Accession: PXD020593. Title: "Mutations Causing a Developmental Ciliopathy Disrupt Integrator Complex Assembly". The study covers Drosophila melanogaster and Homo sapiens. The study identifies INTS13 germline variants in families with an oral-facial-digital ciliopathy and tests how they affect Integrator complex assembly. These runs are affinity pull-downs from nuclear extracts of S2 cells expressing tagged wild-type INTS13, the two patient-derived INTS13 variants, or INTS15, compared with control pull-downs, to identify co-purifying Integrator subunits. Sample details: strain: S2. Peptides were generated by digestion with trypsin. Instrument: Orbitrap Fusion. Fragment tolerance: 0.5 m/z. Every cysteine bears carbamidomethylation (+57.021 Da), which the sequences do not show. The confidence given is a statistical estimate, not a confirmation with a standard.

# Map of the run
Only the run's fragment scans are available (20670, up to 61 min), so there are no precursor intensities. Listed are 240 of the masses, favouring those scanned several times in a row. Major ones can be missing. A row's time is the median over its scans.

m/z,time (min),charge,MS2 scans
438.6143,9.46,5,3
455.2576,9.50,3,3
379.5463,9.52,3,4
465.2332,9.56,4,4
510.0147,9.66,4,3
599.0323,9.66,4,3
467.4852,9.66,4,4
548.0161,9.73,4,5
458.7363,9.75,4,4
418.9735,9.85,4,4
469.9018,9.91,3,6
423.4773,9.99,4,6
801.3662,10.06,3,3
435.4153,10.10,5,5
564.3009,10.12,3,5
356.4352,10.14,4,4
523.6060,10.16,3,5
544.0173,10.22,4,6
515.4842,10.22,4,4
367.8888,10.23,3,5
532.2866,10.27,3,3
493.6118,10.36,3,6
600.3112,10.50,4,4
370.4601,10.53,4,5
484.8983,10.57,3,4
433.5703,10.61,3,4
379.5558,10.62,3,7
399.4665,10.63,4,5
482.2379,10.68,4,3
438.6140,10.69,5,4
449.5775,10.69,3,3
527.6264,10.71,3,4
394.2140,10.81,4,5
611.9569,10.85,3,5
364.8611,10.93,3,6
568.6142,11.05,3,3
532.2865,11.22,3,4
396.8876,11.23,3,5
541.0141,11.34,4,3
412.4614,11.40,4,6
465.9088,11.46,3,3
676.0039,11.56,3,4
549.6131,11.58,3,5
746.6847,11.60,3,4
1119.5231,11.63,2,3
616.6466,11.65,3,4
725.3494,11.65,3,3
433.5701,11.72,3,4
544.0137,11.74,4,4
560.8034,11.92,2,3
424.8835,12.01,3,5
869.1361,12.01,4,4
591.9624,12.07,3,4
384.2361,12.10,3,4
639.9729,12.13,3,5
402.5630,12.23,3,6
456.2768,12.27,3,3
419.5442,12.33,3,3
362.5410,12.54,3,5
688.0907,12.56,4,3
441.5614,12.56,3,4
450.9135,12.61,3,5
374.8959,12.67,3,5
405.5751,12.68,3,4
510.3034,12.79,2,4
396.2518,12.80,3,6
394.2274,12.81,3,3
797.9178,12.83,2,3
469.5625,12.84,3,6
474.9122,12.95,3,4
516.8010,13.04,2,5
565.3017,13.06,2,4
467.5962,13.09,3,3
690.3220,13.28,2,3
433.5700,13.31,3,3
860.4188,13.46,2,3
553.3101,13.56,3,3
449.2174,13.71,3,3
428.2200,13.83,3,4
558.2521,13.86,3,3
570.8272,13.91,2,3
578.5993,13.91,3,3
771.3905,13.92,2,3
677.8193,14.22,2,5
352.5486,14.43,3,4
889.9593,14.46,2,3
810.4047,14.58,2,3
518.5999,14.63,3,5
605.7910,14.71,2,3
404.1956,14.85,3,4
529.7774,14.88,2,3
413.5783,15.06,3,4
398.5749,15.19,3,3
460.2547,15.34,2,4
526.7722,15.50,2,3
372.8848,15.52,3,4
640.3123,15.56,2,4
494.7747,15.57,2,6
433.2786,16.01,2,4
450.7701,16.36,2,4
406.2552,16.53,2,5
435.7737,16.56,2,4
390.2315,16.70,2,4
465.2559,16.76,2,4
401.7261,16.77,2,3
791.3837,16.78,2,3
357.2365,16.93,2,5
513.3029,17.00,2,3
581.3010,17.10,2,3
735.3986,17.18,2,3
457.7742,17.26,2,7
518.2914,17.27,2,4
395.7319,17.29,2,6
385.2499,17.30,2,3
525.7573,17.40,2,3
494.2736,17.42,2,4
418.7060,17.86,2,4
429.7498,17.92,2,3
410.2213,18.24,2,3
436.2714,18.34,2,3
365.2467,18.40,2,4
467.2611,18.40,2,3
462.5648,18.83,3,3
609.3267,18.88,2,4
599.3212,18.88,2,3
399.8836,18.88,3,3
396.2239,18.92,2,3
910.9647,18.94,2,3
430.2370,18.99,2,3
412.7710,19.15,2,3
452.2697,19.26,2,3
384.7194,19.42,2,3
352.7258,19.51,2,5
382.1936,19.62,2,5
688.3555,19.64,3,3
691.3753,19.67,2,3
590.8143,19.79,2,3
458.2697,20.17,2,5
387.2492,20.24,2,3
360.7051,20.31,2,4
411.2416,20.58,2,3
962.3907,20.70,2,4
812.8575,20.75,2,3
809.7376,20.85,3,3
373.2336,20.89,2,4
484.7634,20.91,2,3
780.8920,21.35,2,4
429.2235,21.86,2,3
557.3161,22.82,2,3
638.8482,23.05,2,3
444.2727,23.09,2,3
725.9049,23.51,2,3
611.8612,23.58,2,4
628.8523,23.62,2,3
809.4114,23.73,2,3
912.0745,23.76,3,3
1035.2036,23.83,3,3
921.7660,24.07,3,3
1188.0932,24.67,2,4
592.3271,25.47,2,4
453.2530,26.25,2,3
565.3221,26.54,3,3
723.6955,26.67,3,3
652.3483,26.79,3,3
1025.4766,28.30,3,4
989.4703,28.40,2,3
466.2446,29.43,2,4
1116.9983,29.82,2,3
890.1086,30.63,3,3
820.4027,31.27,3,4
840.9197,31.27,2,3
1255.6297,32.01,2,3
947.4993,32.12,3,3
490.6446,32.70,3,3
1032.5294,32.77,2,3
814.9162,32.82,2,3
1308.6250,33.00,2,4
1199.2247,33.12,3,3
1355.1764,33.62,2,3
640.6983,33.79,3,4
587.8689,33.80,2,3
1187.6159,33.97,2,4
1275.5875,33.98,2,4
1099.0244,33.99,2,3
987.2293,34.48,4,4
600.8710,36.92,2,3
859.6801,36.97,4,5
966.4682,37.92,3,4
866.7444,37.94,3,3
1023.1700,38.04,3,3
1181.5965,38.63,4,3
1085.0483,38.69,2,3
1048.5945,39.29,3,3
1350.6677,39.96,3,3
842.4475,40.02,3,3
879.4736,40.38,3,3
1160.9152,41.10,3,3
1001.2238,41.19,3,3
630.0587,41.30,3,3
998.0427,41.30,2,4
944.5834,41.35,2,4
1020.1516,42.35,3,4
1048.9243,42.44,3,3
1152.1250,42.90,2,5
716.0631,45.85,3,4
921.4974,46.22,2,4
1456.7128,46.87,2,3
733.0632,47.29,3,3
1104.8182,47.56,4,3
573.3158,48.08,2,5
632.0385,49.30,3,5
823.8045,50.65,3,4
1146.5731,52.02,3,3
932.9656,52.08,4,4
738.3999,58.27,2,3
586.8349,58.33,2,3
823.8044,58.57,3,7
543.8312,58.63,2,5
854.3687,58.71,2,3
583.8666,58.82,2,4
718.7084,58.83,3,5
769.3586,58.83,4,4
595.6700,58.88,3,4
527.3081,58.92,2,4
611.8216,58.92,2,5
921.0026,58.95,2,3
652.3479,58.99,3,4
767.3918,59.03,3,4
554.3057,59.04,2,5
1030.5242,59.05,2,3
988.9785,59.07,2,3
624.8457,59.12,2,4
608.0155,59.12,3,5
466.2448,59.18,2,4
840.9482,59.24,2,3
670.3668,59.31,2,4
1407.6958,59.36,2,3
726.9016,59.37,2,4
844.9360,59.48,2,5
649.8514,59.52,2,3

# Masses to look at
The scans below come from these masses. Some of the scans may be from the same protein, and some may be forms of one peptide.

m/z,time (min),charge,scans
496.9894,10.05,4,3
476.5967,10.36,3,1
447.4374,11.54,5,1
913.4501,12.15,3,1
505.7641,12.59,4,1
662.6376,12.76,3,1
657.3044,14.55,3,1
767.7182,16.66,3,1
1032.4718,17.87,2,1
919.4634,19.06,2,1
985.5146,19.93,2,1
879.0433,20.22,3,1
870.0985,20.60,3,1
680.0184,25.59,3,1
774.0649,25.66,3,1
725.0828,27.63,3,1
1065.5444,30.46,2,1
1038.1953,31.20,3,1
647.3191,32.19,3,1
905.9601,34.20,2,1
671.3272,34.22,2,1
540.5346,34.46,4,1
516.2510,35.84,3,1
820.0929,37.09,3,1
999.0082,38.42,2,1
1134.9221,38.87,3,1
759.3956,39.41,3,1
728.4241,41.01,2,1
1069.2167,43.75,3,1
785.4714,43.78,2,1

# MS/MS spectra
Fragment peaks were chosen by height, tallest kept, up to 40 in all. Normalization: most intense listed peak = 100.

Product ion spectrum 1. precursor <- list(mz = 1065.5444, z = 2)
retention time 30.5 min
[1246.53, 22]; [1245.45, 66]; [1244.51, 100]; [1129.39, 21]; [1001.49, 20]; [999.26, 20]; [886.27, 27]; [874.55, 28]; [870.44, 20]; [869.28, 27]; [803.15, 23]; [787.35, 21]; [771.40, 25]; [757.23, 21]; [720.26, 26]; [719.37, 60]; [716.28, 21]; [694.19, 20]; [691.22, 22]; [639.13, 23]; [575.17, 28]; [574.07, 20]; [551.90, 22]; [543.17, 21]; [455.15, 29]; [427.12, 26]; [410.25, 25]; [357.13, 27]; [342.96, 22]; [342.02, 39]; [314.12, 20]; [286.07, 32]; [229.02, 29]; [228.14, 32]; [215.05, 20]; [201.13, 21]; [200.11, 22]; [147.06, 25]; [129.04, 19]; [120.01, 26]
Marked peaks: {"147.06": "y1", "575.17": "y5", "1244.51": "y11", "342.02": "b4", "455.15": "b5", "787.35": "b8", "886.27": "b9", "129.04": "y1-H2O", "1001.49": "y9-H2O", "1129.39": "y10-H2O", "639.13": "b7-NH3", "869.28": "b9-NH3", "200.11": "a3", "314.12": "a4", "427.12": "a5", "228.14": "b3 or y2-H2O", "1245.45": "y11 isotope"}
Match: GGINLNSMVPQSELDTDLVK (confidence 0.90)
Source protein: Guanylate binding protein 128up (128up, P32234)

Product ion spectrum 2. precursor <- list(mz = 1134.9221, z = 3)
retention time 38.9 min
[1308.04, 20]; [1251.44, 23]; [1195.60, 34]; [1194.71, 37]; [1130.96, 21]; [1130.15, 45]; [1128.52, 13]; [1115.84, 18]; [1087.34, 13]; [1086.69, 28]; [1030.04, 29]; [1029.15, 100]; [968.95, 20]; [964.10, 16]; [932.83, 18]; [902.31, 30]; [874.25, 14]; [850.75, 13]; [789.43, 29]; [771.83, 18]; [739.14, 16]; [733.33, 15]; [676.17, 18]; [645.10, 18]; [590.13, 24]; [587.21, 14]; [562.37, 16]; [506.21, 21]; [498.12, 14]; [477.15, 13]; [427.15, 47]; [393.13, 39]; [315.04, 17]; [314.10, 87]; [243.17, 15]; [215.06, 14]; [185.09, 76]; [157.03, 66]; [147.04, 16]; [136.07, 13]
Marked peaks: {"147.04": "y1", "393.13": "y3", "506.21": "y4", "733.33": "y6", "1029.15": "y17^2+", "1086.69": "y18^2+", "1130.15": "y19^2+", "1194.71": "y20^2+", "1251.44": "y21^2+", "1308.04": "y22^2+", "185.09": "b2", "314.10": "b3", "427.15": "b4", "590.13": "b5", "789.43": "b7", "902.31": "b8", "157.03": "a2", "136.07": "immonium Y"}
Match: AIELYQALLESDPYRLDNVDTYSNLLFVK (confidence 0.99)
Source protein: Cyclosome subunit 8 (cdc23-RA, B8A417)

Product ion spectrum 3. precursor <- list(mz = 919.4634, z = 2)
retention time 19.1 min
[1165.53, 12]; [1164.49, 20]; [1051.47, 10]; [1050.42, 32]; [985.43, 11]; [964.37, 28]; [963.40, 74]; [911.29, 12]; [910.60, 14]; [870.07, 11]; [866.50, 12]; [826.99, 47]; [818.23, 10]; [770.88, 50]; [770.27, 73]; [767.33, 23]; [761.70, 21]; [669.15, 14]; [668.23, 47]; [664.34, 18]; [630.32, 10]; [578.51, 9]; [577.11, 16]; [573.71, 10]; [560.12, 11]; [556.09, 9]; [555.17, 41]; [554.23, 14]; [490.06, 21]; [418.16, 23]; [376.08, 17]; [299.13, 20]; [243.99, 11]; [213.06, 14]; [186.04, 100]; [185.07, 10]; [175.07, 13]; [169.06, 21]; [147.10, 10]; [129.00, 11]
Marked peaks: {"175.07": "y1", "418.16": "y3", "555.17": "y4", "668.23": "y5", "767.33": "y6", "866.50": "y7", "963.40": "y8", "1050.42": "y9", "1164.49": "y10", "664.34": "y11^2+", "770.88": "y13^2+", "826.99": "y14^2+", "186.04": "b2", "299.13": "b3", "573.71": "y10-H2O^2+", "169.06": "b2-NH3", "910.60": "precursor-H2O^2+", "556.09": "y4 isotope", "669.15": "y5 isotope", "964.37": "y8 isotope", "1051.47": "y9 isotope", "1165.53": "y10 isotope"}
Match: GQLPDYNSPVVLHNER (confidence 0.99)
Source protein: Guanylate binding protein 128up (128up, P32234)

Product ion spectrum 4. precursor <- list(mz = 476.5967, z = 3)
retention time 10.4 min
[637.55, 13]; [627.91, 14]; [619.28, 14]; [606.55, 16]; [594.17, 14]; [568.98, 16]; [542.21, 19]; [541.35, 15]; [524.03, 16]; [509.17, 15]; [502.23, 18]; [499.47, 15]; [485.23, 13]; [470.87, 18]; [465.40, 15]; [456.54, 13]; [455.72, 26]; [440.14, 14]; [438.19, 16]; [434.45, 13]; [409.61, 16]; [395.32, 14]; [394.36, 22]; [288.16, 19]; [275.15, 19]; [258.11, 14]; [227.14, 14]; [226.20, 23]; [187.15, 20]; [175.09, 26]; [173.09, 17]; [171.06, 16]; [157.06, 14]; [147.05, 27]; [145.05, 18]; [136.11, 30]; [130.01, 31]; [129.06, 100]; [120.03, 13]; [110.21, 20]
Marked peaks: {"147.05": "y1", "275.15": "y2", "485.23": "y4", "542.21": "y5", "226.20": "b2", "541.35": "b5", "129.06": "y1-H2O", "258.11": "y2-NH3", "470.87": "precursor-H2O^3+"}
Match: KPTVDTDEGPIKK (confidence 0.99)
Source protein: Titin (clone 1.14, B7Z0I8)

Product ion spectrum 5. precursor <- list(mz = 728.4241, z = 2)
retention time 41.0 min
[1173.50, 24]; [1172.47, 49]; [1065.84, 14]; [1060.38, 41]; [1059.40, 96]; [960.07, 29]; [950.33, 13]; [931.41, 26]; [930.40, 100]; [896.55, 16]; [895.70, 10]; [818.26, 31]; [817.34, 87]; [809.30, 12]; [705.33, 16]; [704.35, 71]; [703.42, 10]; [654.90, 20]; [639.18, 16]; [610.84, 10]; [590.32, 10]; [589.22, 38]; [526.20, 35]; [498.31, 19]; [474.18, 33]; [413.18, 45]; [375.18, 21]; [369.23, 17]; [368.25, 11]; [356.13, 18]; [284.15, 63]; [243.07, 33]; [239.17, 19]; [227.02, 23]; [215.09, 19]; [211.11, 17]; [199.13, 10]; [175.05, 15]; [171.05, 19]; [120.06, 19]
Marked peaks: {"175.05": "y1", "375.18": "y3", "474.18": "y4", "589.22": "y5", "704.35": "y6", "817.34": "y7", "930.40": "y8", "1059.40": "y9", "1172.47": "y10", "171.05": "b2", "284.15": "b3", "526.20": "b5", "639.18": "b6", "369.23": "a4", "498.31": "a5", "590.32": "y5 isotope", "705.33": "y6 isotope", "818.26": "y7 isotope", "931.41": "y8 isotope", "1060.38": "y9 isotope", "1173.50": "y10 isotope"}
Match: IGILELIDDVVTR (confidence 0.99)
Source protein: Brickwall, isoform A (brwl, Q9VLA6)

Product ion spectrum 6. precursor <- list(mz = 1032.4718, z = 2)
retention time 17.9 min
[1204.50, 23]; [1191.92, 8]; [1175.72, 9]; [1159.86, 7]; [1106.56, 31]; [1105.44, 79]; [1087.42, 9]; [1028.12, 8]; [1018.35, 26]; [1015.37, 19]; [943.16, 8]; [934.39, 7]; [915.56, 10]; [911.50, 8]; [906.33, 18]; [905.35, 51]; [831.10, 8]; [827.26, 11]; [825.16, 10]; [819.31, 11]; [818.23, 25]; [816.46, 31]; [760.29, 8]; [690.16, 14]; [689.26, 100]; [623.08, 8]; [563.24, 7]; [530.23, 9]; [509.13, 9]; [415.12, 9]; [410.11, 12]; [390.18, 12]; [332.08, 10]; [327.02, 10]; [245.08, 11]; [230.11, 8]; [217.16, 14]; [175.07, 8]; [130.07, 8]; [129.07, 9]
Marked peaks: {"175.07": "y1", "390.18": "y3", "689.26": "y6", "818.23": "y7", "905.35": "y8", "1018.35": "y9", "1105.44": "y10", "1204.50": "y11", "816.46": "y15^2+", "217.16": "b2", "332.08": "b3", "530.23": "b5", "1087.42": "y10-H2O", "915.56": "y17-H2O^2+", "415.12": "b4-H2O", "690.16": "y6 isotope", "819.31": "y7 isotope", "906.33": "y8 isotope", "1106.56": "y10 isotope"}
Match: SEDTPDNTVSLSEPTTSQR (confidence 0.99)
Source protein: Titin (clone 1.14, B7Z0I8)

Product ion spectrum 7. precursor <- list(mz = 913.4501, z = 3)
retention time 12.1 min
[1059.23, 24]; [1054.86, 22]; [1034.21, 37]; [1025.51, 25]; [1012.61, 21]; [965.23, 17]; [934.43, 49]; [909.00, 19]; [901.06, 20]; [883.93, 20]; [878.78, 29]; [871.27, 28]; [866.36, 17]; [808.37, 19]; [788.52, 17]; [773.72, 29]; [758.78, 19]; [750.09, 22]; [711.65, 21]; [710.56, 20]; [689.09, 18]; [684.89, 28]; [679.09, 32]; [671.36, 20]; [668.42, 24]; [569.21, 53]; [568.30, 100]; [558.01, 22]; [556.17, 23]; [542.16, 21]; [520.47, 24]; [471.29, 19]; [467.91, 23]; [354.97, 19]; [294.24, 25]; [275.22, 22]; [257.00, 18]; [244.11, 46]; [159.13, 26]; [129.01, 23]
Marked peaks: {"275.22": "y2", "471.29": "y4", "568.30": "y5", "934.43": "y15^2+", "1034.21": "y17^2+", "558.01": "b5", "671.36": "b6", "129.01": "y1-H2O", "1012.61": "b17-H2O^2+", "159.13": "a2"}
Match: ADQDQLQAQM[+15.9949]QQQQQQQQPPVKK isolated at M+1 (confidence 0.90)
Source protein: Zinc finger protein swm (swm, Q9VIV2)

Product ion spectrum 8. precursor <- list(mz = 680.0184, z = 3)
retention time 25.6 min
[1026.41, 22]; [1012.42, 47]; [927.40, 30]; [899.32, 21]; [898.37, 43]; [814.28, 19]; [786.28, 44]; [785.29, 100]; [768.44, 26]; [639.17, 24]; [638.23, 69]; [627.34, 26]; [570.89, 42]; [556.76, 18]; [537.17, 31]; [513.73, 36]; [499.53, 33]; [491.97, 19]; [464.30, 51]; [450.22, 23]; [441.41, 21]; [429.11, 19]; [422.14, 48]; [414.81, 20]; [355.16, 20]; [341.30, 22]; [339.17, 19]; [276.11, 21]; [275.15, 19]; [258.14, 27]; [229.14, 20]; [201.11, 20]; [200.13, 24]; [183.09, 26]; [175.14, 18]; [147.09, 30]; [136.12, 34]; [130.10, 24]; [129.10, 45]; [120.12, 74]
Marked peaks: {"147.09": "y1", "275.15": "y2", "422.14": "y3", "537.17": "y4", "638.23": "y5", "785.29": "y6", "898.37": "y7", "1012.42": "y8", "556.76": "y9^2+", "229.14": "b2", "355.16": "b6^2+", "429.11": "b7^2+", "927.40": "b8", "464.30": "b8^2+", "1026.41": "b9", "513.73": "b9^2+", "570.89": "b10^2+", "627.34": "b11^2+", "129.10": "y1-H2O", "258.14": "y2-NH3", "339.17": "b3-H2O", "120.12": "immonium F", "639.17": "y5 isotope", "786.28": "y6 isotope", "899.32": "y7 isotope"}
Match: LDKNHTFAVNLFTDFQK (confidence 0.99)
Source protein: Eukaryotic translation initiation factor 3 subunit B (eIF3b, Q0E940)

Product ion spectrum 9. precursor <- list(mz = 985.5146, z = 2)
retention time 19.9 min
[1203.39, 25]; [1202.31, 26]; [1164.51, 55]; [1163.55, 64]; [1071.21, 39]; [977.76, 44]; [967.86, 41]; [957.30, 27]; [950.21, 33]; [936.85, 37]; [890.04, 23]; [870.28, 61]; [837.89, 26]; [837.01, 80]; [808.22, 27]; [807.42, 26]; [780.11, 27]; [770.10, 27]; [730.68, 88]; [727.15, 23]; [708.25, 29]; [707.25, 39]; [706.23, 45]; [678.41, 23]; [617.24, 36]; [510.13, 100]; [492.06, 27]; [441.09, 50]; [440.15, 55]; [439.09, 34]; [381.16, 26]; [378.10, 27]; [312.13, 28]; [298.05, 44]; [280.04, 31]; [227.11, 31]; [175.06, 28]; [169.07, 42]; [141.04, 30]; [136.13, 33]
Marked peaks: {"440.15": "y4", "1163.55": "y11", "837.01": "y16^2+", "950.21": "y18^2+", "169.07": "b2", "298.05": "b3", "510.13": "b5", "706.23": "b7", "807.42": "b8", "280.04": "b3-H2O", "378.10": "b4-NH3", "492.06": "b5-H2O", "141.04": "a2", "678.41": "a7", "1164.51": "y11 isotope"}
Match: APEPDPVTPSPVTNQPPVK (confidence 0.90)
Source protein: Titin (clone 1.14, B7Z0I8)

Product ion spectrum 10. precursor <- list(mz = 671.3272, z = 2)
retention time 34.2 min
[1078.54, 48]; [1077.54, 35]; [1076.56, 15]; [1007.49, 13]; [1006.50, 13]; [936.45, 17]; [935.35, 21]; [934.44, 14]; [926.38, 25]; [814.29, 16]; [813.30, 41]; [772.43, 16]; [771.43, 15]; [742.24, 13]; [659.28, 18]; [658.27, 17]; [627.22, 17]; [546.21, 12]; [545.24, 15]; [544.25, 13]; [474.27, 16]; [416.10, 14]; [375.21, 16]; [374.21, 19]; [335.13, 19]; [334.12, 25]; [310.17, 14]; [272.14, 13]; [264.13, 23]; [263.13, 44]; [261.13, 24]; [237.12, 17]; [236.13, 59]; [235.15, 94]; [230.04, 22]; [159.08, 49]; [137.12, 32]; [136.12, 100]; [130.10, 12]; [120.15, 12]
Marked peaks: {"310.17": "y2", "627.22": "y5", "742.24": "y6", "813.30": "y7", "926.38": "y8", "230.04": "b2", "416.10": "b3", "130.10": "y1-NH3", "120.15": "immonium F", "136.12": "immonium Y", "159.08": "immonium W", "814.29": "y7 isotope"}
Match: DNWIADLGFYK (confidence 0.99)
Source protein: Nuclear pore complex protein Nup98-Nup96 (Nup98-96, Q9VCH5)

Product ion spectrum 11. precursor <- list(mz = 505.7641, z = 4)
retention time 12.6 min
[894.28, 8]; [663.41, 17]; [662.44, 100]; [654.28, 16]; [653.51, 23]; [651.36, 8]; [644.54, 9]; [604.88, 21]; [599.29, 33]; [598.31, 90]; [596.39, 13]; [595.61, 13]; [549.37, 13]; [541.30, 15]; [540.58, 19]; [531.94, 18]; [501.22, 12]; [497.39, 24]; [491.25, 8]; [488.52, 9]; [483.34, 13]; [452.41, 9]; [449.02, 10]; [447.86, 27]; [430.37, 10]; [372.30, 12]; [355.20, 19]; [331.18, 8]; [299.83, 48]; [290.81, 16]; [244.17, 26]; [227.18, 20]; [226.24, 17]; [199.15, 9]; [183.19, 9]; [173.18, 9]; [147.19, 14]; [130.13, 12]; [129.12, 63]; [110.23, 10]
Marked peaks: {"147.19": "y1", "244.17": "y2", "372.30": "y3", "501.22": "y4", "598.31": "y5", "299.83": "y5^2+", "226.24": "b2", "541.30": "b5", "894.28": "b8", "447.86": "b8^2+", "497.39": "b9^2+", "604.88": "b11^2+", "662.44": "b12^2+", "129.12": "y1-H2O", "227.18": "y2-NH3", "483.34": "y4-H2O", "531.94": "b10-H2O^2+", "653.51": "b12-H2O^2+", "355.20": "y3-NH3 or b10-H2O^3+", "110.23": "immonium H", "599.29": "y5 isotope"}
Match: KPSLDTDHVSQDVPEKPK (confidence 0.99)
Source protein: Titin (clone 1.14, B7Z0I8)

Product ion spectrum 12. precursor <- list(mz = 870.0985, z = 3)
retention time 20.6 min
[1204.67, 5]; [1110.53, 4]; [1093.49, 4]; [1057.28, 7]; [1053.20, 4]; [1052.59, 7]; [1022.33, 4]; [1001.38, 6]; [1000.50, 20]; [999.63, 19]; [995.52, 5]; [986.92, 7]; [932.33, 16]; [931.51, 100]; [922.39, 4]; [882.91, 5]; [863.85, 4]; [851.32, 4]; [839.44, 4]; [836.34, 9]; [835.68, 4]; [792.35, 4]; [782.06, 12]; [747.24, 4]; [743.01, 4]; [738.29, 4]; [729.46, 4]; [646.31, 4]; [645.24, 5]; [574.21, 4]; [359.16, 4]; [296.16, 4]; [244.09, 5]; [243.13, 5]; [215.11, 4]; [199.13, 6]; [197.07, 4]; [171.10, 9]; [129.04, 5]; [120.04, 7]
Marked peaks: {"359.16": "y3", "792.35": "y8", "645.24": "y13^2+", "738.29": "y15^2+", "782.06": "y16^2+", "839.44": "y17^2+", "882.91": "y18^2+", "995.52": "y20^2+", "1052.59": "y21^2+", "243.13": "b2", "747.24": "b6", "215.11": "a2", "171.10": "y3-H2O^2+ or y5-NH3^3+", "931.51": "b8 or y19^2+", "120.04": "immonium F"}
Match: ELFDNQPSDSSVAAQARPPAPAPSR (confidence 0.99)
Source protein: Anillin (scra, Q9V4P1)

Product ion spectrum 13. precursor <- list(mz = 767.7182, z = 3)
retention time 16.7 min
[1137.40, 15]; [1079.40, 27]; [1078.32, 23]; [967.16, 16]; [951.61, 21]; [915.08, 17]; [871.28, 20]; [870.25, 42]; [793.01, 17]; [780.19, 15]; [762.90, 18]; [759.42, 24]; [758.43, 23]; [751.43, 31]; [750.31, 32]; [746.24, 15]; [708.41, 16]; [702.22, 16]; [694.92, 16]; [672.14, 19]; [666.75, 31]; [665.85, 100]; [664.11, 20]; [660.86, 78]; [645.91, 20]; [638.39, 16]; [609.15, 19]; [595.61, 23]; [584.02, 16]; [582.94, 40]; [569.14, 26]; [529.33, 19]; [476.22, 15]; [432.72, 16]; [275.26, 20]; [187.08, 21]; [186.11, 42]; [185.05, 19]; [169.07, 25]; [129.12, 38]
Marked peaks: {"275.26": "y3", "672.14": "y7", "1137.40": "y12", "569.14": "y12^2+", "186.11": "b2", "476.22": "b8^2+", "582.94": "b10^2+", "638.39": "b18^3+", "1078.32": "b21^2+", "129.12": "y1-H2O", "169.07": "b2-NH3"}
Match: NASQYHLHNVPAVPTPNADGAK (confidence 0.90)
Source protein: Zinc finger protein swm (swm, Q9VIV2)

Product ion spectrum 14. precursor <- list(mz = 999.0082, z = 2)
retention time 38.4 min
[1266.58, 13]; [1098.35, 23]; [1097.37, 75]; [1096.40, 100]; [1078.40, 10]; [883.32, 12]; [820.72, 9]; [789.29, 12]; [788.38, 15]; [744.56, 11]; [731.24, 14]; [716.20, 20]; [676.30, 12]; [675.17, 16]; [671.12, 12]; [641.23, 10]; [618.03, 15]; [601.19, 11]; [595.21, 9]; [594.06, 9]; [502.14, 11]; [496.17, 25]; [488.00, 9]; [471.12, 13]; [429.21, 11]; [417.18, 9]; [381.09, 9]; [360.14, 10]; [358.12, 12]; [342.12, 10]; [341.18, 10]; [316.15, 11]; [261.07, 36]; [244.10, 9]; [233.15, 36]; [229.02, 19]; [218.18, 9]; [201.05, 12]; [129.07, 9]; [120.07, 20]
Marked peaks: {"218.18": "y2", "381.09": "y3", "496.17": "y4", "595.21": "y5", "1096.40": "y9", "1266.58": "y11", "261.07": "b2", "360.14": "b3", "731.24": "b6", "788.38": "b7", "129.07": "y1-H2O", "201.05": "y2-NH3", "1078.40": "y9-H2O", "471.12": "b4-H2O", "601.19": "b5-NH3", "883.32": "b8-H2O", "233.15": "a2", "1097.37": "y9 isotope"}
Match: FIVEELGIPMSWVDYAK (confidence 0.99)
Source protein: Nuclear pore complex protein Nup98-Nup96 (Nup98-96, Q9VCH5)

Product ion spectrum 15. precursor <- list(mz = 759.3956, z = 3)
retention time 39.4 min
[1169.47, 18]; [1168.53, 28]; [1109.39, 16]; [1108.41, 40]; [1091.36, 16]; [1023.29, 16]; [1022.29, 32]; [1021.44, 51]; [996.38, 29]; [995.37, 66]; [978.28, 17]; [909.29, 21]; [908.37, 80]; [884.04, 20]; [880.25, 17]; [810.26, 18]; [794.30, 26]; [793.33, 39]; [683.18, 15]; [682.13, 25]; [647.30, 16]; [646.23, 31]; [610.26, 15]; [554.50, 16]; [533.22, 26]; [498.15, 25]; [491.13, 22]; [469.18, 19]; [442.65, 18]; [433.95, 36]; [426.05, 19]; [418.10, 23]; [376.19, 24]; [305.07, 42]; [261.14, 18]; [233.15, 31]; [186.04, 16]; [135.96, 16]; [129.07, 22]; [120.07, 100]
Marked peaks: {"305.07": "y3", "418.10": "y4", "533.22": "y5", "646.23": "y6", "793.33": "y7", "908.37": "y8", "1021.44": "y9", "1168.53": "y10", "682.13": "b6", "810.26": "b7", "995.37": "b9", "498.15": "b9^2+", "1108.41": "b10", "554.50": "b10^2+", "129.07": "y1-H2O", "978.28": "b9-NH3", "469.18": "a4", "120.07": "immonium F", "647.30": "y6 isotope", "683.18": "b6 isotope", "909.29": "y8 isotope", "996.38": "b9 isotope", "1022.29": "y9 isotope", "1109.39": "b10 isotope", "1169.47": "y10 isotope"}
Match: VPNWANQGQIFLDFIDISAK (confidence 0.99)
Source protein: Nuclear pore complex protein Nup98-Nup96 (Nup98-96, Q9VCH5)

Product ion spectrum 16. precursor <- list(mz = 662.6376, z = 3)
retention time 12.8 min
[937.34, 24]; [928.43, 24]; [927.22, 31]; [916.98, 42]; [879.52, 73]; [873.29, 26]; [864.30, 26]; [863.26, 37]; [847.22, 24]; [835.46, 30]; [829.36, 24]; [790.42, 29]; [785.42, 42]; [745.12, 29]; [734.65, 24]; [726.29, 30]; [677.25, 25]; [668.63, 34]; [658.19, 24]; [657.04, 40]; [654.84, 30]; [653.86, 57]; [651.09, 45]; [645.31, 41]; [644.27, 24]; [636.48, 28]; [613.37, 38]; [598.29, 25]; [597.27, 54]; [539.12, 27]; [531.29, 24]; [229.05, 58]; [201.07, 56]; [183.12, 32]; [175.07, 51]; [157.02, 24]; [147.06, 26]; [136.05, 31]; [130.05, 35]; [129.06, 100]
Marked peaks: {"175.07": "y1", "790.42": "y6", "927.22": "y7", "613.37": "y10^2+", "677.25": "y11^2+", "734.65": "y12^2+", "785.42": "y13^2+", "879.52": "y15^2+", "937.34": "y16^2+", "229.05": "b2", "157.02": "y1-H2O", "644.27": "y5-NH3", "201.07": "a2", "726.29": "y12-NH3^2+ or y12-H2O^2+"}
Match: LDSTTDQANLHEPNQM[+15.9949]R (confidence 0.98)
Source protein: Cyclosome subunit 8 (cdc23-RA, B8A417)

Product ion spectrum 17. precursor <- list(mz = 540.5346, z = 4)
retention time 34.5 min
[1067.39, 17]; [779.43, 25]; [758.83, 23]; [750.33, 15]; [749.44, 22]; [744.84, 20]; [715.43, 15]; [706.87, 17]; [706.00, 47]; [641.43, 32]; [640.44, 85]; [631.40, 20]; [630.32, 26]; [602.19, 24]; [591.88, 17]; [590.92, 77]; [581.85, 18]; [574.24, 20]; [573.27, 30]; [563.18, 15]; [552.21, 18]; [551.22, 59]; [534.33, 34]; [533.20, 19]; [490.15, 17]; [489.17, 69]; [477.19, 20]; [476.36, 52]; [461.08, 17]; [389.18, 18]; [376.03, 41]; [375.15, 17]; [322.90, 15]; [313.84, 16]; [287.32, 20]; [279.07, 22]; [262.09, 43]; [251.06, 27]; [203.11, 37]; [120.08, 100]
Marked peaks: {"551.22": "y5", "1067.39": "y9", "534.33": "y9^2+", "590.92": "y10^2+", "640.44": "y11^2+", "706.00": "y12^2+", "779.43": "y13^2+", "262.09": "b2", "376.03": "b3", "489.17": "b4", "602.19": "b5", "749.44": "b6", "375.15": "b6^2+", "533.20": "y5-H2O", "581.85": "y10-H2O^2+", "461.08": "a4", "120.08": "immonium F", "490.15": "b4 isotope", "552.21": "y5 isotope"}
Match: TCNLIFMVLDCLKPLGHK (confidence 0.99)
Source protein: Guanylate binding protein 128up (128up, P32234)

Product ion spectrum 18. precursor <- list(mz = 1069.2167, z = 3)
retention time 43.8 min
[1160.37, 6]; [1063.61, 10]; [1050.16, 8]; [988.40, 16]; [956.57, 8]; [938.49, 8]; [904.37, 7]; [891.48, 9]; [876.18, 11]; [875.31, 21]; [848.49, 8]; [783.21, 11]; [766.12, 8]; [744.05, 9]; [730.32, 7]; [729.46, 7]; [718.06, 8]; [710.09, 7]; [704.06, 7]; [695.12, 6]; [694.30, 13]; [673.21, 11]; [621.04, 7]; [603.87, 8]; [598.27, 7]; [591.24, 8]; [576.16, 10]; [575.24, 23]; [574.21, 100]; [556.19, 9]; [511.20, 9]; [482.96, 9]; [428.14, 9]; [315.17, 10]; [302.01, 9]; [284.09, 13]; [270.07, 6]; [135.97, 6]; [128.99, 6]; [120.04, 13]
Marked peaks: {"574.21": "y5", "673.21": "y6", "875.31": "y8", "988.40": "y9", "302.01": "b3", "729.46": "b7", "603.87": "b12^2+", "128.99": "y1-H2O", "556.19": "y5-H2O", "284.09": "b3-H2O", "598.27": "b6-H2O", "783.21": "b8-NH3", "938.49": "b10-H2O", "120.04": "immonium F", "135.97": "immonium Y", "575.24": "y5 isotope", "876.18": "y8 isotope"}
Match: STLLSNLAGVYSEVAAYEFTTLTTVPGCIK (confidence 0.60)
Source protein: Guanylate binding protein 128up (128up, P32234), if the peptide is right

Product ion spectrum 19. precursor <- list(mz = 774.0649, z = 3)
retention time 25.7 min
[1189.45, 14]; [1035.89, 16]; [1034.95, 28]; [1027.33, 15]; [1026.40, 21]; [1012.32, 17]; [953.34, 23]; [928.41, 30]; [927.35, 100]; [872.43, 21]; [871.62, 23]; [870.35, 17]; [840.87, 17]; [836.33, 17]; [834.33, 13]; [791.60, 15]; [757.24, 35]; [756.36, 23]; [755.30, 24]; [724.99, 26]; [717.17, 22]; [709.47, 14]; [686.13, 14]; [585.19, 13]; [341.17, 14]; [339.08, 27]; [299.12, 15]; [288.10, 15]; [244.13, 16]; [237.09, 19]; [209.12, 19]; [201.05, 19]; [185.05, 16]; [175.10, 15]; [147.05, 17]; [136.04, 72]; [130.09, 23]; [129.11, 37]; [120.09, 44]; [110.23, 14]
Marked peaks: {"175.10": "y1", "288.10": "y2", "755.30": "y7", "840.87": "y16^2+", "1012.32": "y20^2+", "185.05": "b2", "110.23": "immonium H"}
Match: LAIEAAAAEAADDESHPTGIVLR (confidence 0.90)
Source protein: Nuclear pore complex protein Nup98-Nup96 (Nup98-96, Q9VCH5)

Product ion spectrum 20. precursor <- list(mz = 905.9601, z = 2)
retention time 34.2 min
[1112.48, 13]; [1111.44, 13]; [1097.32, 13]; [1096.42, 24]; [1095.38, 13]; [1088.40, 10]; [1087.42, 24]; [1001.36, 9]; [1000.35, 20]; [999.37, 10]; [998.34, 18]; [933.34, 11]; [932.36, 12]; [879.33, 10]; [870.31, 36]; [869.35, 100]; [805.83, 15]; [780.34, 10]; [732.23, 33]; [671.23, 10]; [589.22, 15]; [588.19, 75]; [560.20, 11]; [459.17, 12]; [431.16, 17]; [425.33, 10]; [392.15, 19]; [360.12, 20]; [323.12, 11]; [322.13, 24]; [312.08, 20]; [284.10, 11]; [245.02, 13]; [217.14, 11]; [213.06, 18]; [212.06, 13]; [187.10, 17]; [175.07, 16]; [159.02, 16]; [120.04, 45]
Marked peaks: {"175.07": "y1", "322.13": "y2", "671.23": "y5", "998.34": "y8", "1111.44": "y9", "245.02": "b2", "360.12": "b3", "459.17": "b4", "217.14": "a2", "431.16": "a4", "999.37": "y8 isotope"}
Match: FPDVLQLNNVYADFR (confidence 0.99)
Source protein: Anillin (scra, Q9V4P1)

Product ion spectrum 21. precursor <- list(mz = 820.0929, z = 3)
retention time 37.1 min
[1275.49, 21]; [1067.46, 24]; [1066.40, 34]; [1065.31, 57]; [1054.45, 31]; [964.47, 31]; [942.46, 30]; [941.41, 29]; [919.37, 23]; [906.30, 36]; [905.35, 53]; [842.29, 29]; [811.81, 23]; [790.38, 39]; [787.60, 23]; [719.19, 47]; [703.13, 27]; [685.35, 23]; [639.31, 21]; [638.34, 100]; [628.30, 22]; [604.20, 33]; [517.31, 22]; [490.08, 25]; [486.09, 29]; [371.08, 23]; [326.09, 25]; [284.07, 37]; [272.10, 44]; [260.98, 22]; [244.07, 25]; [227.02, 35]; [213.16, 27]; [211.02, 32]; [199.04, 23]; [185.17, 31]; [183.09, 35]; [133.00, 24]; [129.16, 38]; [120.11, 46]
Marked peaks: {"517.31": "y5", "604.20": "y6", "719.19": "y7", "790.38": "y8", "905.35": "y9", "1065.31": "y10", "1275.49": "y12", "638.34": "y12^2+", "703.13": "y13^2+", "272.10": "b4^2+", "842.29": "b7", "941.41": "b8", "1054.45": "b9", "628.30": "a5", "919.37": "b16-NH3^2+ or b16-H2O^2+", "906.30": "y9 isotope", "1066.40": "y10 isotope"}
Match: LKDWLSVVLEPLCDADSSALAR (confidence 0.99)
Source protein: Zinc finger protein swm (swm, Q9VIV2)

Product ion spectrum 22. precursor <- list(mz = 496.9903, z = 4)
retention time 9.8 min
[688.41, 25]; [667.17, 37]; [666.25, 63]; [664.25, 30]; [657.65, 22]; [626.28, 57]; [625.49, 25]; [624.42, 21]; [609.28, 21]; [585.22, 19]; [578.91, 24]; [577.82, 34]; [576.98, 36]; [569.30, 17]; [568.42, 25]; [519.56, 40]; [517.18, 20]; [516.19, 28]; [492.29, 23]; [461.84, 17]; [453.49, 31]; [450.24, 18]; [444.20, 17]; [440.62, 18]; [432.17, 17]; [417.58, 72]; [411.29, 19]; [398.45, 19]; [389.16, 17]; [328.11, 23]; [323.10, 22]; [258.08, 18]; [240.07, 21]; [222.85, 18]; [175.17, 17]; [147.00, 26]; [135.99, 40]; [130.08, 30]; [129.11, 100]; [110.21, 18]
Marked peaks: {"175.17": "y1", "432.17": "y4", "666.25": "y6", "519.56": "y9^2+", "626.28": "y11^2+", "417.58": "y11^3+", "664.25": "b5", "328.11": "y3-NH3", "389.16": "b3-NH3", "110.21": "immonium H", "135.99": "immonium Y"}
Match: KNYEEAPDDEKPHSGLR (confidence 0.99)
Source protein: Titin (clone 1.14, B7Z0I8)

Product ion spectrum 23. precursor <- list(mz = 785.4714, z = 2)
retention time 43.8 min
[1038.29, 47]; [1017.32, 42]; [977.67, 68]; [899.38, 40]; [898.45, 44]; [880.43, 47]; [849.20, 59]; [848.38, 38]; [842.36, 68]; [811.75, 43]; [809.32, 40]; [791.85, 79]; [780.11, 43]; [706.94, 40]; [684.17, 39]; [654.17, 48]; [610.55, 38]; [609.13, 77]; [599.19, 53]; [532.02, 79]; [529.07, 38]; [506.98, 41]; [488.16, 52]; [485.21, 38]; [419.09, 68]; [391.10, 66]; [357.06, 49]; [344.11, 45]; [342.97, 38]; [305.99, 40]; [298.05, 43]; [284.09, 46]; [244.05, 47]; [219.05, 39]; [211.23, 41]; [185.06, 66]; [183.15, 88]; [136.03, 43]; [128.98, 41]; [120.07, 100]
Marked peaks: {"244.05": "y2", "357.06": "y3", "485.21": "y4", "599.19": "y5", "305.99": "b3", "419.09": "b4", "128.98": "y1-H2O"}
Match: [-17.0265]-QPPLLLNLVNQLPK (confidence 0.99)
Source protein: Uncharacterized protein, isoform A (CG11008, Q9VU16)

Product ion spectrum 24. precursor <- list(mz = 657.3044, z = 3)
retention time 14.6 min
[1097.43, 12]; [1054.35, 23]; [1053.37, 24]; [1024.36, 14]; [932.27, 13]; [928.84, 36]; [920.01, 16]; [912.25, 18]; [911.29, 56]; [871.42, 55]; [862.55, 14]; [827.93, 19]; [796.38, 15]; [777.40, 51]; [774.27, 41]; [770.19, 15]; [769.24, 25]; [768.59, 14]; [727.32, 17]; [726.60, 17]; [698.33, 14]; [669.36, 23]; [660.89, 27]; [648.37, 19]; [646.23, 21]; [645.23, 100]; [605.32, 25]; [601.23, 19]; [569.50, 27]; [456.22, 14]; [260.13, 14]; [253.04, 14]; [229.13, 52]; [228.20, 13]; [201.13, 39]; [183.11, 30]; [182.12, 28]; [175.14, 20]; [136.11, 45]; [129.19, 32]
Against scan 16, the neutral mass is about 16.00 Da lighter. The peaks in common include scan 16's b2 and y1. Moved by the same mass, divided by the ion's charge: scan 16's y6 to 774.27, y7 to 911.29, y10^2+ to 605.32, y11^2+ to 669.36, y13^2+ to 777.40.
Marked peaks: {"175.14": "y1", "645.23": "y5", "774.27": "y6", "911.29": "y7", "456.22": "y7^2+", "1024.36": "y8", "605.32": "y10^2+", "669.36": "y11^2+", "727.32": "y12^2+", "777.40": "y13^2+", "827.93": "y14^2+", "871.42": "y15^2+", "928.84": "y16^2+", "229.13": "b2", "862.55": "y15-H2O^2+", "920.01": "y16-H2O^2+", "201.13": "a2", "646.23": "y5 isotope", "912.25": "y7 isotope"}
Match: LDSTTDQANLHEPNQMR (confidence 0.99)
Source protein: Cyclosome subunit 8 (cdc23-RA, B8A417)

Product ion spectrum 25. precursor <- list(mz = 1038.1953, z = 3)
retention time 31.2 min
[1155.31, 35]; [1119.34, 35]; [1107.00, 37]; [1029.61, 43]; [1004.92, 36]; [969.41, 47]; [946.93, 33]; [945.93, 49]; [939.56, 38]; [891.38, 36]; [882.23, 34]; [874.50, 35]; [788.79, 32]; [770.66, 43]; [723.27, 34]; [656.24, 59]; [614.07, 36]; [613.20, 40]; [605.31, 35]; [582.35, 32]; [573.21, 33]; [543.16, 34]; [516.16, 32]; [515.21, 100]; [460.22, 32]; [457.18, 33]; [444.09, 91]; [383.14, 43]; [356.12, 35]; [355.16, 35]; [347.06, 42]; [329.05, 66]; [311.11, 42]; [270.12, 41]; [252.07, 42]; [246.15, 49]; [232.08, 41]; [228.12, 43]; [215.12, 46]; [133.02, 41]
Marked peaks: {"232.08": "y2", "347.06": "y3", "444.09": "y4", "543.16": "y5", "656.24": "y6", "969.41": "y9", "1004.92": "y18^2+", "228.12": "b2", "460.22": "b4", "573.21": "b5", "329.05": "b3 or y3-H2O"}
Match: LNTMLLECERPALETDQESLIIVPN[+0.9840]GR (confidence 0.98)
Source protein: Anillin (scra, Q9V4P1)

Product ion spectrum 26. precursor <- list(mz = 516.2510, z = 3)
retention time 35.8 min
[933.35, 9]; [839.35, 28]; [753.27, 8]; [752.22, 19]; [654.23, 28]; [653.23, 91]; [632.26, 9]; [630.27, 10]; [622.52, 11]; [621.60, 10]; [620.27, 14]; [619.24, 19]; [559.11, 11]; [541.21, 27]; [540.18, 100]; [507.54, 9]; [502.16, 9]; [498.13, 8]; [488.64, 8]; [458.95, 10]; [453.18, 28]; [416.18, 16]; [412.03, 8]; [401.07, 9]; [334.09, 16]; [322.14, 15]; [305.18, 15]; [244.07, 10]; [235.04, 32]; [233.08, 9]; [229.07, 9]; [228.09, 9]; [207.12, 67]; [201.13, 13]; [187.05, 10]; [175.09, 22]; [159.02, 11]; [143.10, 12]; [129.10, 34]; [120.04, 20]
Marked peaks: {"175.09": "y1", "322.14": "y2", "453.18": "y3", "540.18": "y4", "653.23": "y5", "752.22": "y6", "839.35": "y7", "235.04": "b2", "334.09": "b3", "502.16": "b5-H2O", "559.11": "b6-H2O", "207.12": "a2", "120.04": "immonium F", "541.21": "y4 isotope", "654.23": "y5 isotope", "753.27": "y6 isotope"}
Match: SFVADGMSVLSMFR (confidence 0.99)
Source protein: Eukaryotic translation initiation factor 3 subunit B (eIF3b, Q0E940)

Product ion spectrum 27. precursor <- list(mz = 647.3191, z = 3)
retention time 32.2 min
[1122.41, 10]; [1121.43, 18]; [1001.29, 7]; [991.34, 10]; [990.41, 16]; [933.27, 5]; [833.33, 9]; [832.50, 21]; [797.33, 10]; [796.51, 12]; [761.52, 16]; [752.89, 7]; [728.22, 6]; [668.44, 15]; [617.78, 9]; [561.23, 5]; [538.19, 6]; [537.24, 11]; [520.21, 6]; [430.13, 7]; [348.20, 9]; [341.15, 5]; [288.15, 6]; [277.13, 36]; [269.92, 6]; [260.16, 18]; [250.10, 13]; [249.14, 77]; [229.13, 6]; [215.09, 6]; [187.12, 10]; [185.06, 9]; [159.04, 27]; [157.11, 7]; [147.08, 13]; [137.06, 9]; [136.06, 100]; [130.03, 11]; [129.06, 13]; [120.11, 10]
Marked peaks: {"147.08": "y1", "260.16": "y2", "520.21": "y4", "796.51": "y6", "990.41": "y8", "1121.43": "y9", "561.23": "y9^2+", "617.78": "y10^2+", "668.44": "y11^2+", "761.52": "y12^2+", "832.50": "y14^2+", "277.13": "b2", "348.20": "b3", "129.06": "y1-H2O", "249.14": "a2", "120.11": "immonium F", "136.06": "immonium Y", "159.04": "immonium W", "991.34": "y8 isotope", "1122.41": "y9 isotope"}
Match: YLAAWTLMGHEFMELK (confidence 0.99)
Source protein: Cyclosome subunit 8 (cdc23-RA, B8A417)

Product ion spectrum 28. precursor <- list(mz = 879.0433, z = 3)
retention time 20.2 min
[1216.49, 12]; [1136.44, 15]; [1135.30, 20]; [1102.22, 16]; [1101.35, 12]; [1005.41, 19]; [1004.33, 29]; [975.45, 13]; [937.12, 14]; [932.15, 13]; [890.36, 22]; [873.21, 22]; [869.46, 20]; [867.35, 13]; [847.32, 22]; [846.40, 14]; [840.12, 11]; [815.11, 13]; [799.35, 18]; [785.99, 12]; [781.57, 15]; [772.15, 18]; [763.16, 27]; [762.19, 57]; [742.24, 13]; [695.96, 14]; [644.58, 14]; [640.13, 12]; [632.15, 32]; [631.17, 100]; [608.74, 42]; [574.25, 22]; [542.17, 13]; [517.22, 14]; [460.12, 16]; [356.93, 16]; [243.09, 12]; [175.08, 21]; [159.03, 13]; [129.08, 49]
Marked peaks: {"175.08": "y1", "460.12": "y6", "517.22": "y7", "574.25": "y8", "631.17": "y9", "762.19": "y10", "890.36": "y11", "1004.33": "y12", "1135.30": "y13", "1102.22": "y24^2+", "799.35": "b6", "1101.35": "b10", "1216.49": "b11", "608.74": "b11^2+", "742.24": "b14-NH3^2+ or b14-H2O^2+", "159.03": "immonium W", "632.15": "y9 isotope", "763.16": "y10 isotope", "1005.41": "y12 isotope", "1136.44": "y13 isotope"}
Match: VFWHNDSSGADVGQMNQMGGGGGGGGR (confidence 0.99)
Source protein: Zinc finger protein swm (swm, Q9VIV2)

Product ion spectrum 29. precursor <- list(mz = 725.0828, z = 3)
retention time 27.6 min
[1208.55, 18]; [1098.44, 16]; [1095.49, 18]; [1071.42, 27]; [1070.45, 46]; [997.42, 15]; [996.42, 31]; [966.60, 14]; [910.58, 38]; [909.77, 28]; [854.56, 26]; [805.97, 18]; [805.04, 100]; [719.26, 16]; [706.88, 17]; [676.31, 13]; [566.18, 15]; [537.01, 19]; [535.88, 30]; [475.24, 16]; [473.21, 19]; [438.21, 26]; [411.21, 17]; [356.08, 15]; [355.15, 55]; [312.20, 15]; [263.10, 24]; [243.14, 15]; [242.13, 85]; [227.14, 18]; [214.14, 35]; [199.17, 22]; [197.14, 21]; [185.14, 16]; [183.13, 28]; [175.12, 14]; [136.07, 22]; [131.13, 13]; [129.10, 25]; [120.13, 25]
Marked peaks: {"175.12": "y1", "1070.45": "y11", "535.88": "y11^2+", "706.88": "y15^2+", "805.04": "y17^2+", "909.77": "y19^2+", "966.60": "y20^2+", "242.13": "b2", "355.15": "b3", "854.56": "y9-H2O", "214.14": "a2", "719.26": "precursor-H2O^3+", "356.08": "b3 isotope", "1071.42": "y11 isotope"}
Match: QLIPIPVVDGAPTGGVAEVGKR (confidence 0.90)
Source protein: Zinc finger protein swm (swm, Q9VIV2)

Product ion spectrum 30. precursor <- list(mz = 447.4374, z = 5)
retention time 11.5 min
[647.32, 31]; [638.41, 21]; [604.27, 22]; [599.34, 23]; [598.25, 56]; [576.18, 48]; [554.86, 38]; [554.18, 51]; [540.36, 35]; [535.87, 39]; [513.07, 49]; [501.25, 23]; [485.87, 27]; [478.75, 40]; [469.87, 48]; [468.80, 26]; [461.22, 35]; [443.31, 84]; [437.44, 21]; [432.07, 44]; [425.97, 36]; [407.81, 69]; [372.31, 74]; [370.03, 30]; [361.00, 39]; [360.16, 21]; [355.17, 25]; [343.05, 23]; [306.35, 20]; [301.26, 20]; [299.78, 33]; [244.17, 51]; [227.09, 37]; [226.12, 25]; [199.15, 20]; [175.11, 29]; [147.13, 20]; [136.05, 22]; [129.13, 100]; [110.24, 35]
Relative to scan 11, this peptide measures about 213.12 Da heavier. Recurring here: scan 11's y1, y2, y3, y4 and y5. Moved by the same mass, divided by the ion's charge: that scan's b8^2+ to 554.18 (b10^2+ here), b9^2+ to 604.27 (b11^2+ here).
Marked peaks: {"147.13": "y1", "244.17": "y2", "372.31": "y3", "501.25": "y4", "598.25": "y5", "485.87": "b9^2+", "554.18": "b10^2+", "370.03": "b10^3+", "604.27": "b11^2+", "647.32": "b12^2+", "432.07": "b12^3+", "513.07": "b14^3+", "129.13": "y1-H2O", "226.12": "y2-H2O", "355.17": "y3-NH3", "638.41": "b12-H2O^2+", "110.24": "immonium H", "599.34": "y5 isotope"}
Match: GRKPSLDTDHVSQDVPEKPK (confidence 0.99)
Source protein: Titin (clone 1.14, B7Z0I8)

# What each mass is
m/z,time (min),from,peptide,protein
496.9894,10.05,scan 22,KNYEEAPDDEKPHSGLR,clone 1.14
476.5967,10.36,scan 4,KPTVDTDEGPIKK,clone 1.14
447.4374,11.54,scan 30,GRKPSLDTDHVSQDVPEKPK,clone 1.14
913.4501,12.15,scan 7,ADQDQLQAQM[+15.9949]QQQQQQQQPPVKK isolated at M+1,swm
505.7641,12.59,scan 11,KPSLDTDHVSQDVPEKPK,clone 1.14
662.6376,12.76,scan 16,LDSTTDQANLHEPNQM[+15.9949]R,cdc23-RA
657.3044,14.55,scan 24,LDSTTDQANLHEPNQMR,cdc23-RA
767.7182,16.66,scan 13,NASQYHLHNVPAVPTPNADGAK,swm
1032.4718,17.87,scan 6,SEDTPDNTVSLSEPTTSQR,clone 1.14
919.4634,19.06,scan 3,GQLPDYNSPVVLHNER,128up
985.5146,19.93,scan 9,APEPDPVTPSPVTNQPPVK,clone 1.14
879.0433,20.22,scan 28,VFWHNDSSGADVGQMNQMGGGGGGGGR,swm
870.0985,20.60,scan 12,ELFDNQPSDSSVAAQARPPAPAPSR,scra
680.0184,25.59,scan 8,LDKNHTFAVNLFTDFQK,eIF3b
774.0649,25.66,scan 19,LAIEAAAAEAADDESHPTGIVLR,Nup98-96
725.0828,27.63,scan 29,QLIPIPVVDGAPTGGVAEVGKR,swm
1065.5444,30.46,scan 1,GGINLNSMVPQSELDTDLVK,128up
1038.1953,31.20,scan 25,LNTMLLECERPALETDQESLIIVPN[+0.9840]GR,scra
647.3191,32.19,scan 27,YLAAWTLMGHEFMELK,cdc23-RA
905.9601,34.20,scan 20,FPDVLQLNNVYADFR,scra
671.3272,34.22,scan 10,DNWIADLGFYK,Nup98-96
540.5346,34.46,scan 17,TCNLIFMVLDCLKPLGHK,128up
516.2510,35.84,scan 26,SFVADGMSVLSMFR,eIF3b
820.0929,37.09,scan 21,LKDWLSVVLEPLCDADSSALAR,swm
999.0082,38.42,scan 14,FIVEELGIPMSWVDYAK,Nup98-96
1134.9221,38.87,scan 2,AIELYQALLESDPYRLDNVDTYSNLLFVK,cdc23-RA
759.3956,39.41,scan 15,VPNWANQGQIFLDFIDISAK,Nup98-96
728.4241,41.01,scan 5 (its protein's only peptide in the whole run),IGILELIDDVVTR,brwl (rests on one peptide)
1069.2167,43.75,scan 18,STLLSNLAGVYSEVAAYEFTTLTTVPGCIK (uncertain),"128up, if the peptide is right"
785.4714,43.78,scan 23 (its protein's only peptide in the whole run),[-17.0265]-QPPLLLNLVNQLPK,"Uncharacterized protein, isoform A (Q9VU16) (rests on one peptide)"

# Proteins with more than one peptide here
- Scans 1, 3 and 17: 3 peptides of Guanylate binding protein 128up (128up, P32234). These scans cover residues 141-158, 187-206 and 300-315 of its 368 residues. Scan 18 may belong here too.
- Scans 2, 16, 24 and 27: 3 peptides of Cyclosome subunit 8 (cdc23-RA, B8A417). These scans cover residues 129-145, 278-306 and 360-375 of its 687 residues.
- Scans 4, 6, 9, 11, 22 and 30: 6 peptides of Titin (clone 1.14, B7Z0I8). These scans cover residues 2854-2873, 2964-2976, 3148-3164 and 3179-3216 of its 3441 residues.
- Scans 7, 13, 21, 28 and 29: 5 peptides of Zinc finger protein swm (swm, Q9VIV2). These scans cover residues 9-30, 502-523, 630-656, 658-679 and 820-842 of its 1062 residues.
- Scans 8 and 26: 2 peptides of Eukaryotic translation initiation factor 3 subunit B (eIF3b, Q0E940). These scans cover residues 128-144 and 289-302 of its 690 residues.
- Scans 10, 14, 15 and 19: 4 peptides of Nuclear pore complex protein Nup98-Nup96 (Nup98-96, Q9VCH5). These scans cover residues 863-885, 1288-1298, 1743-1759 and 1823-1842 of its 1960 residues.
- Scans 12, 20 and 25: 3 peptides of Anillin (scra, Q9V4P1). These scans cover residues 491-515, 986-1000 and 1176-1202 of its 1239 residues.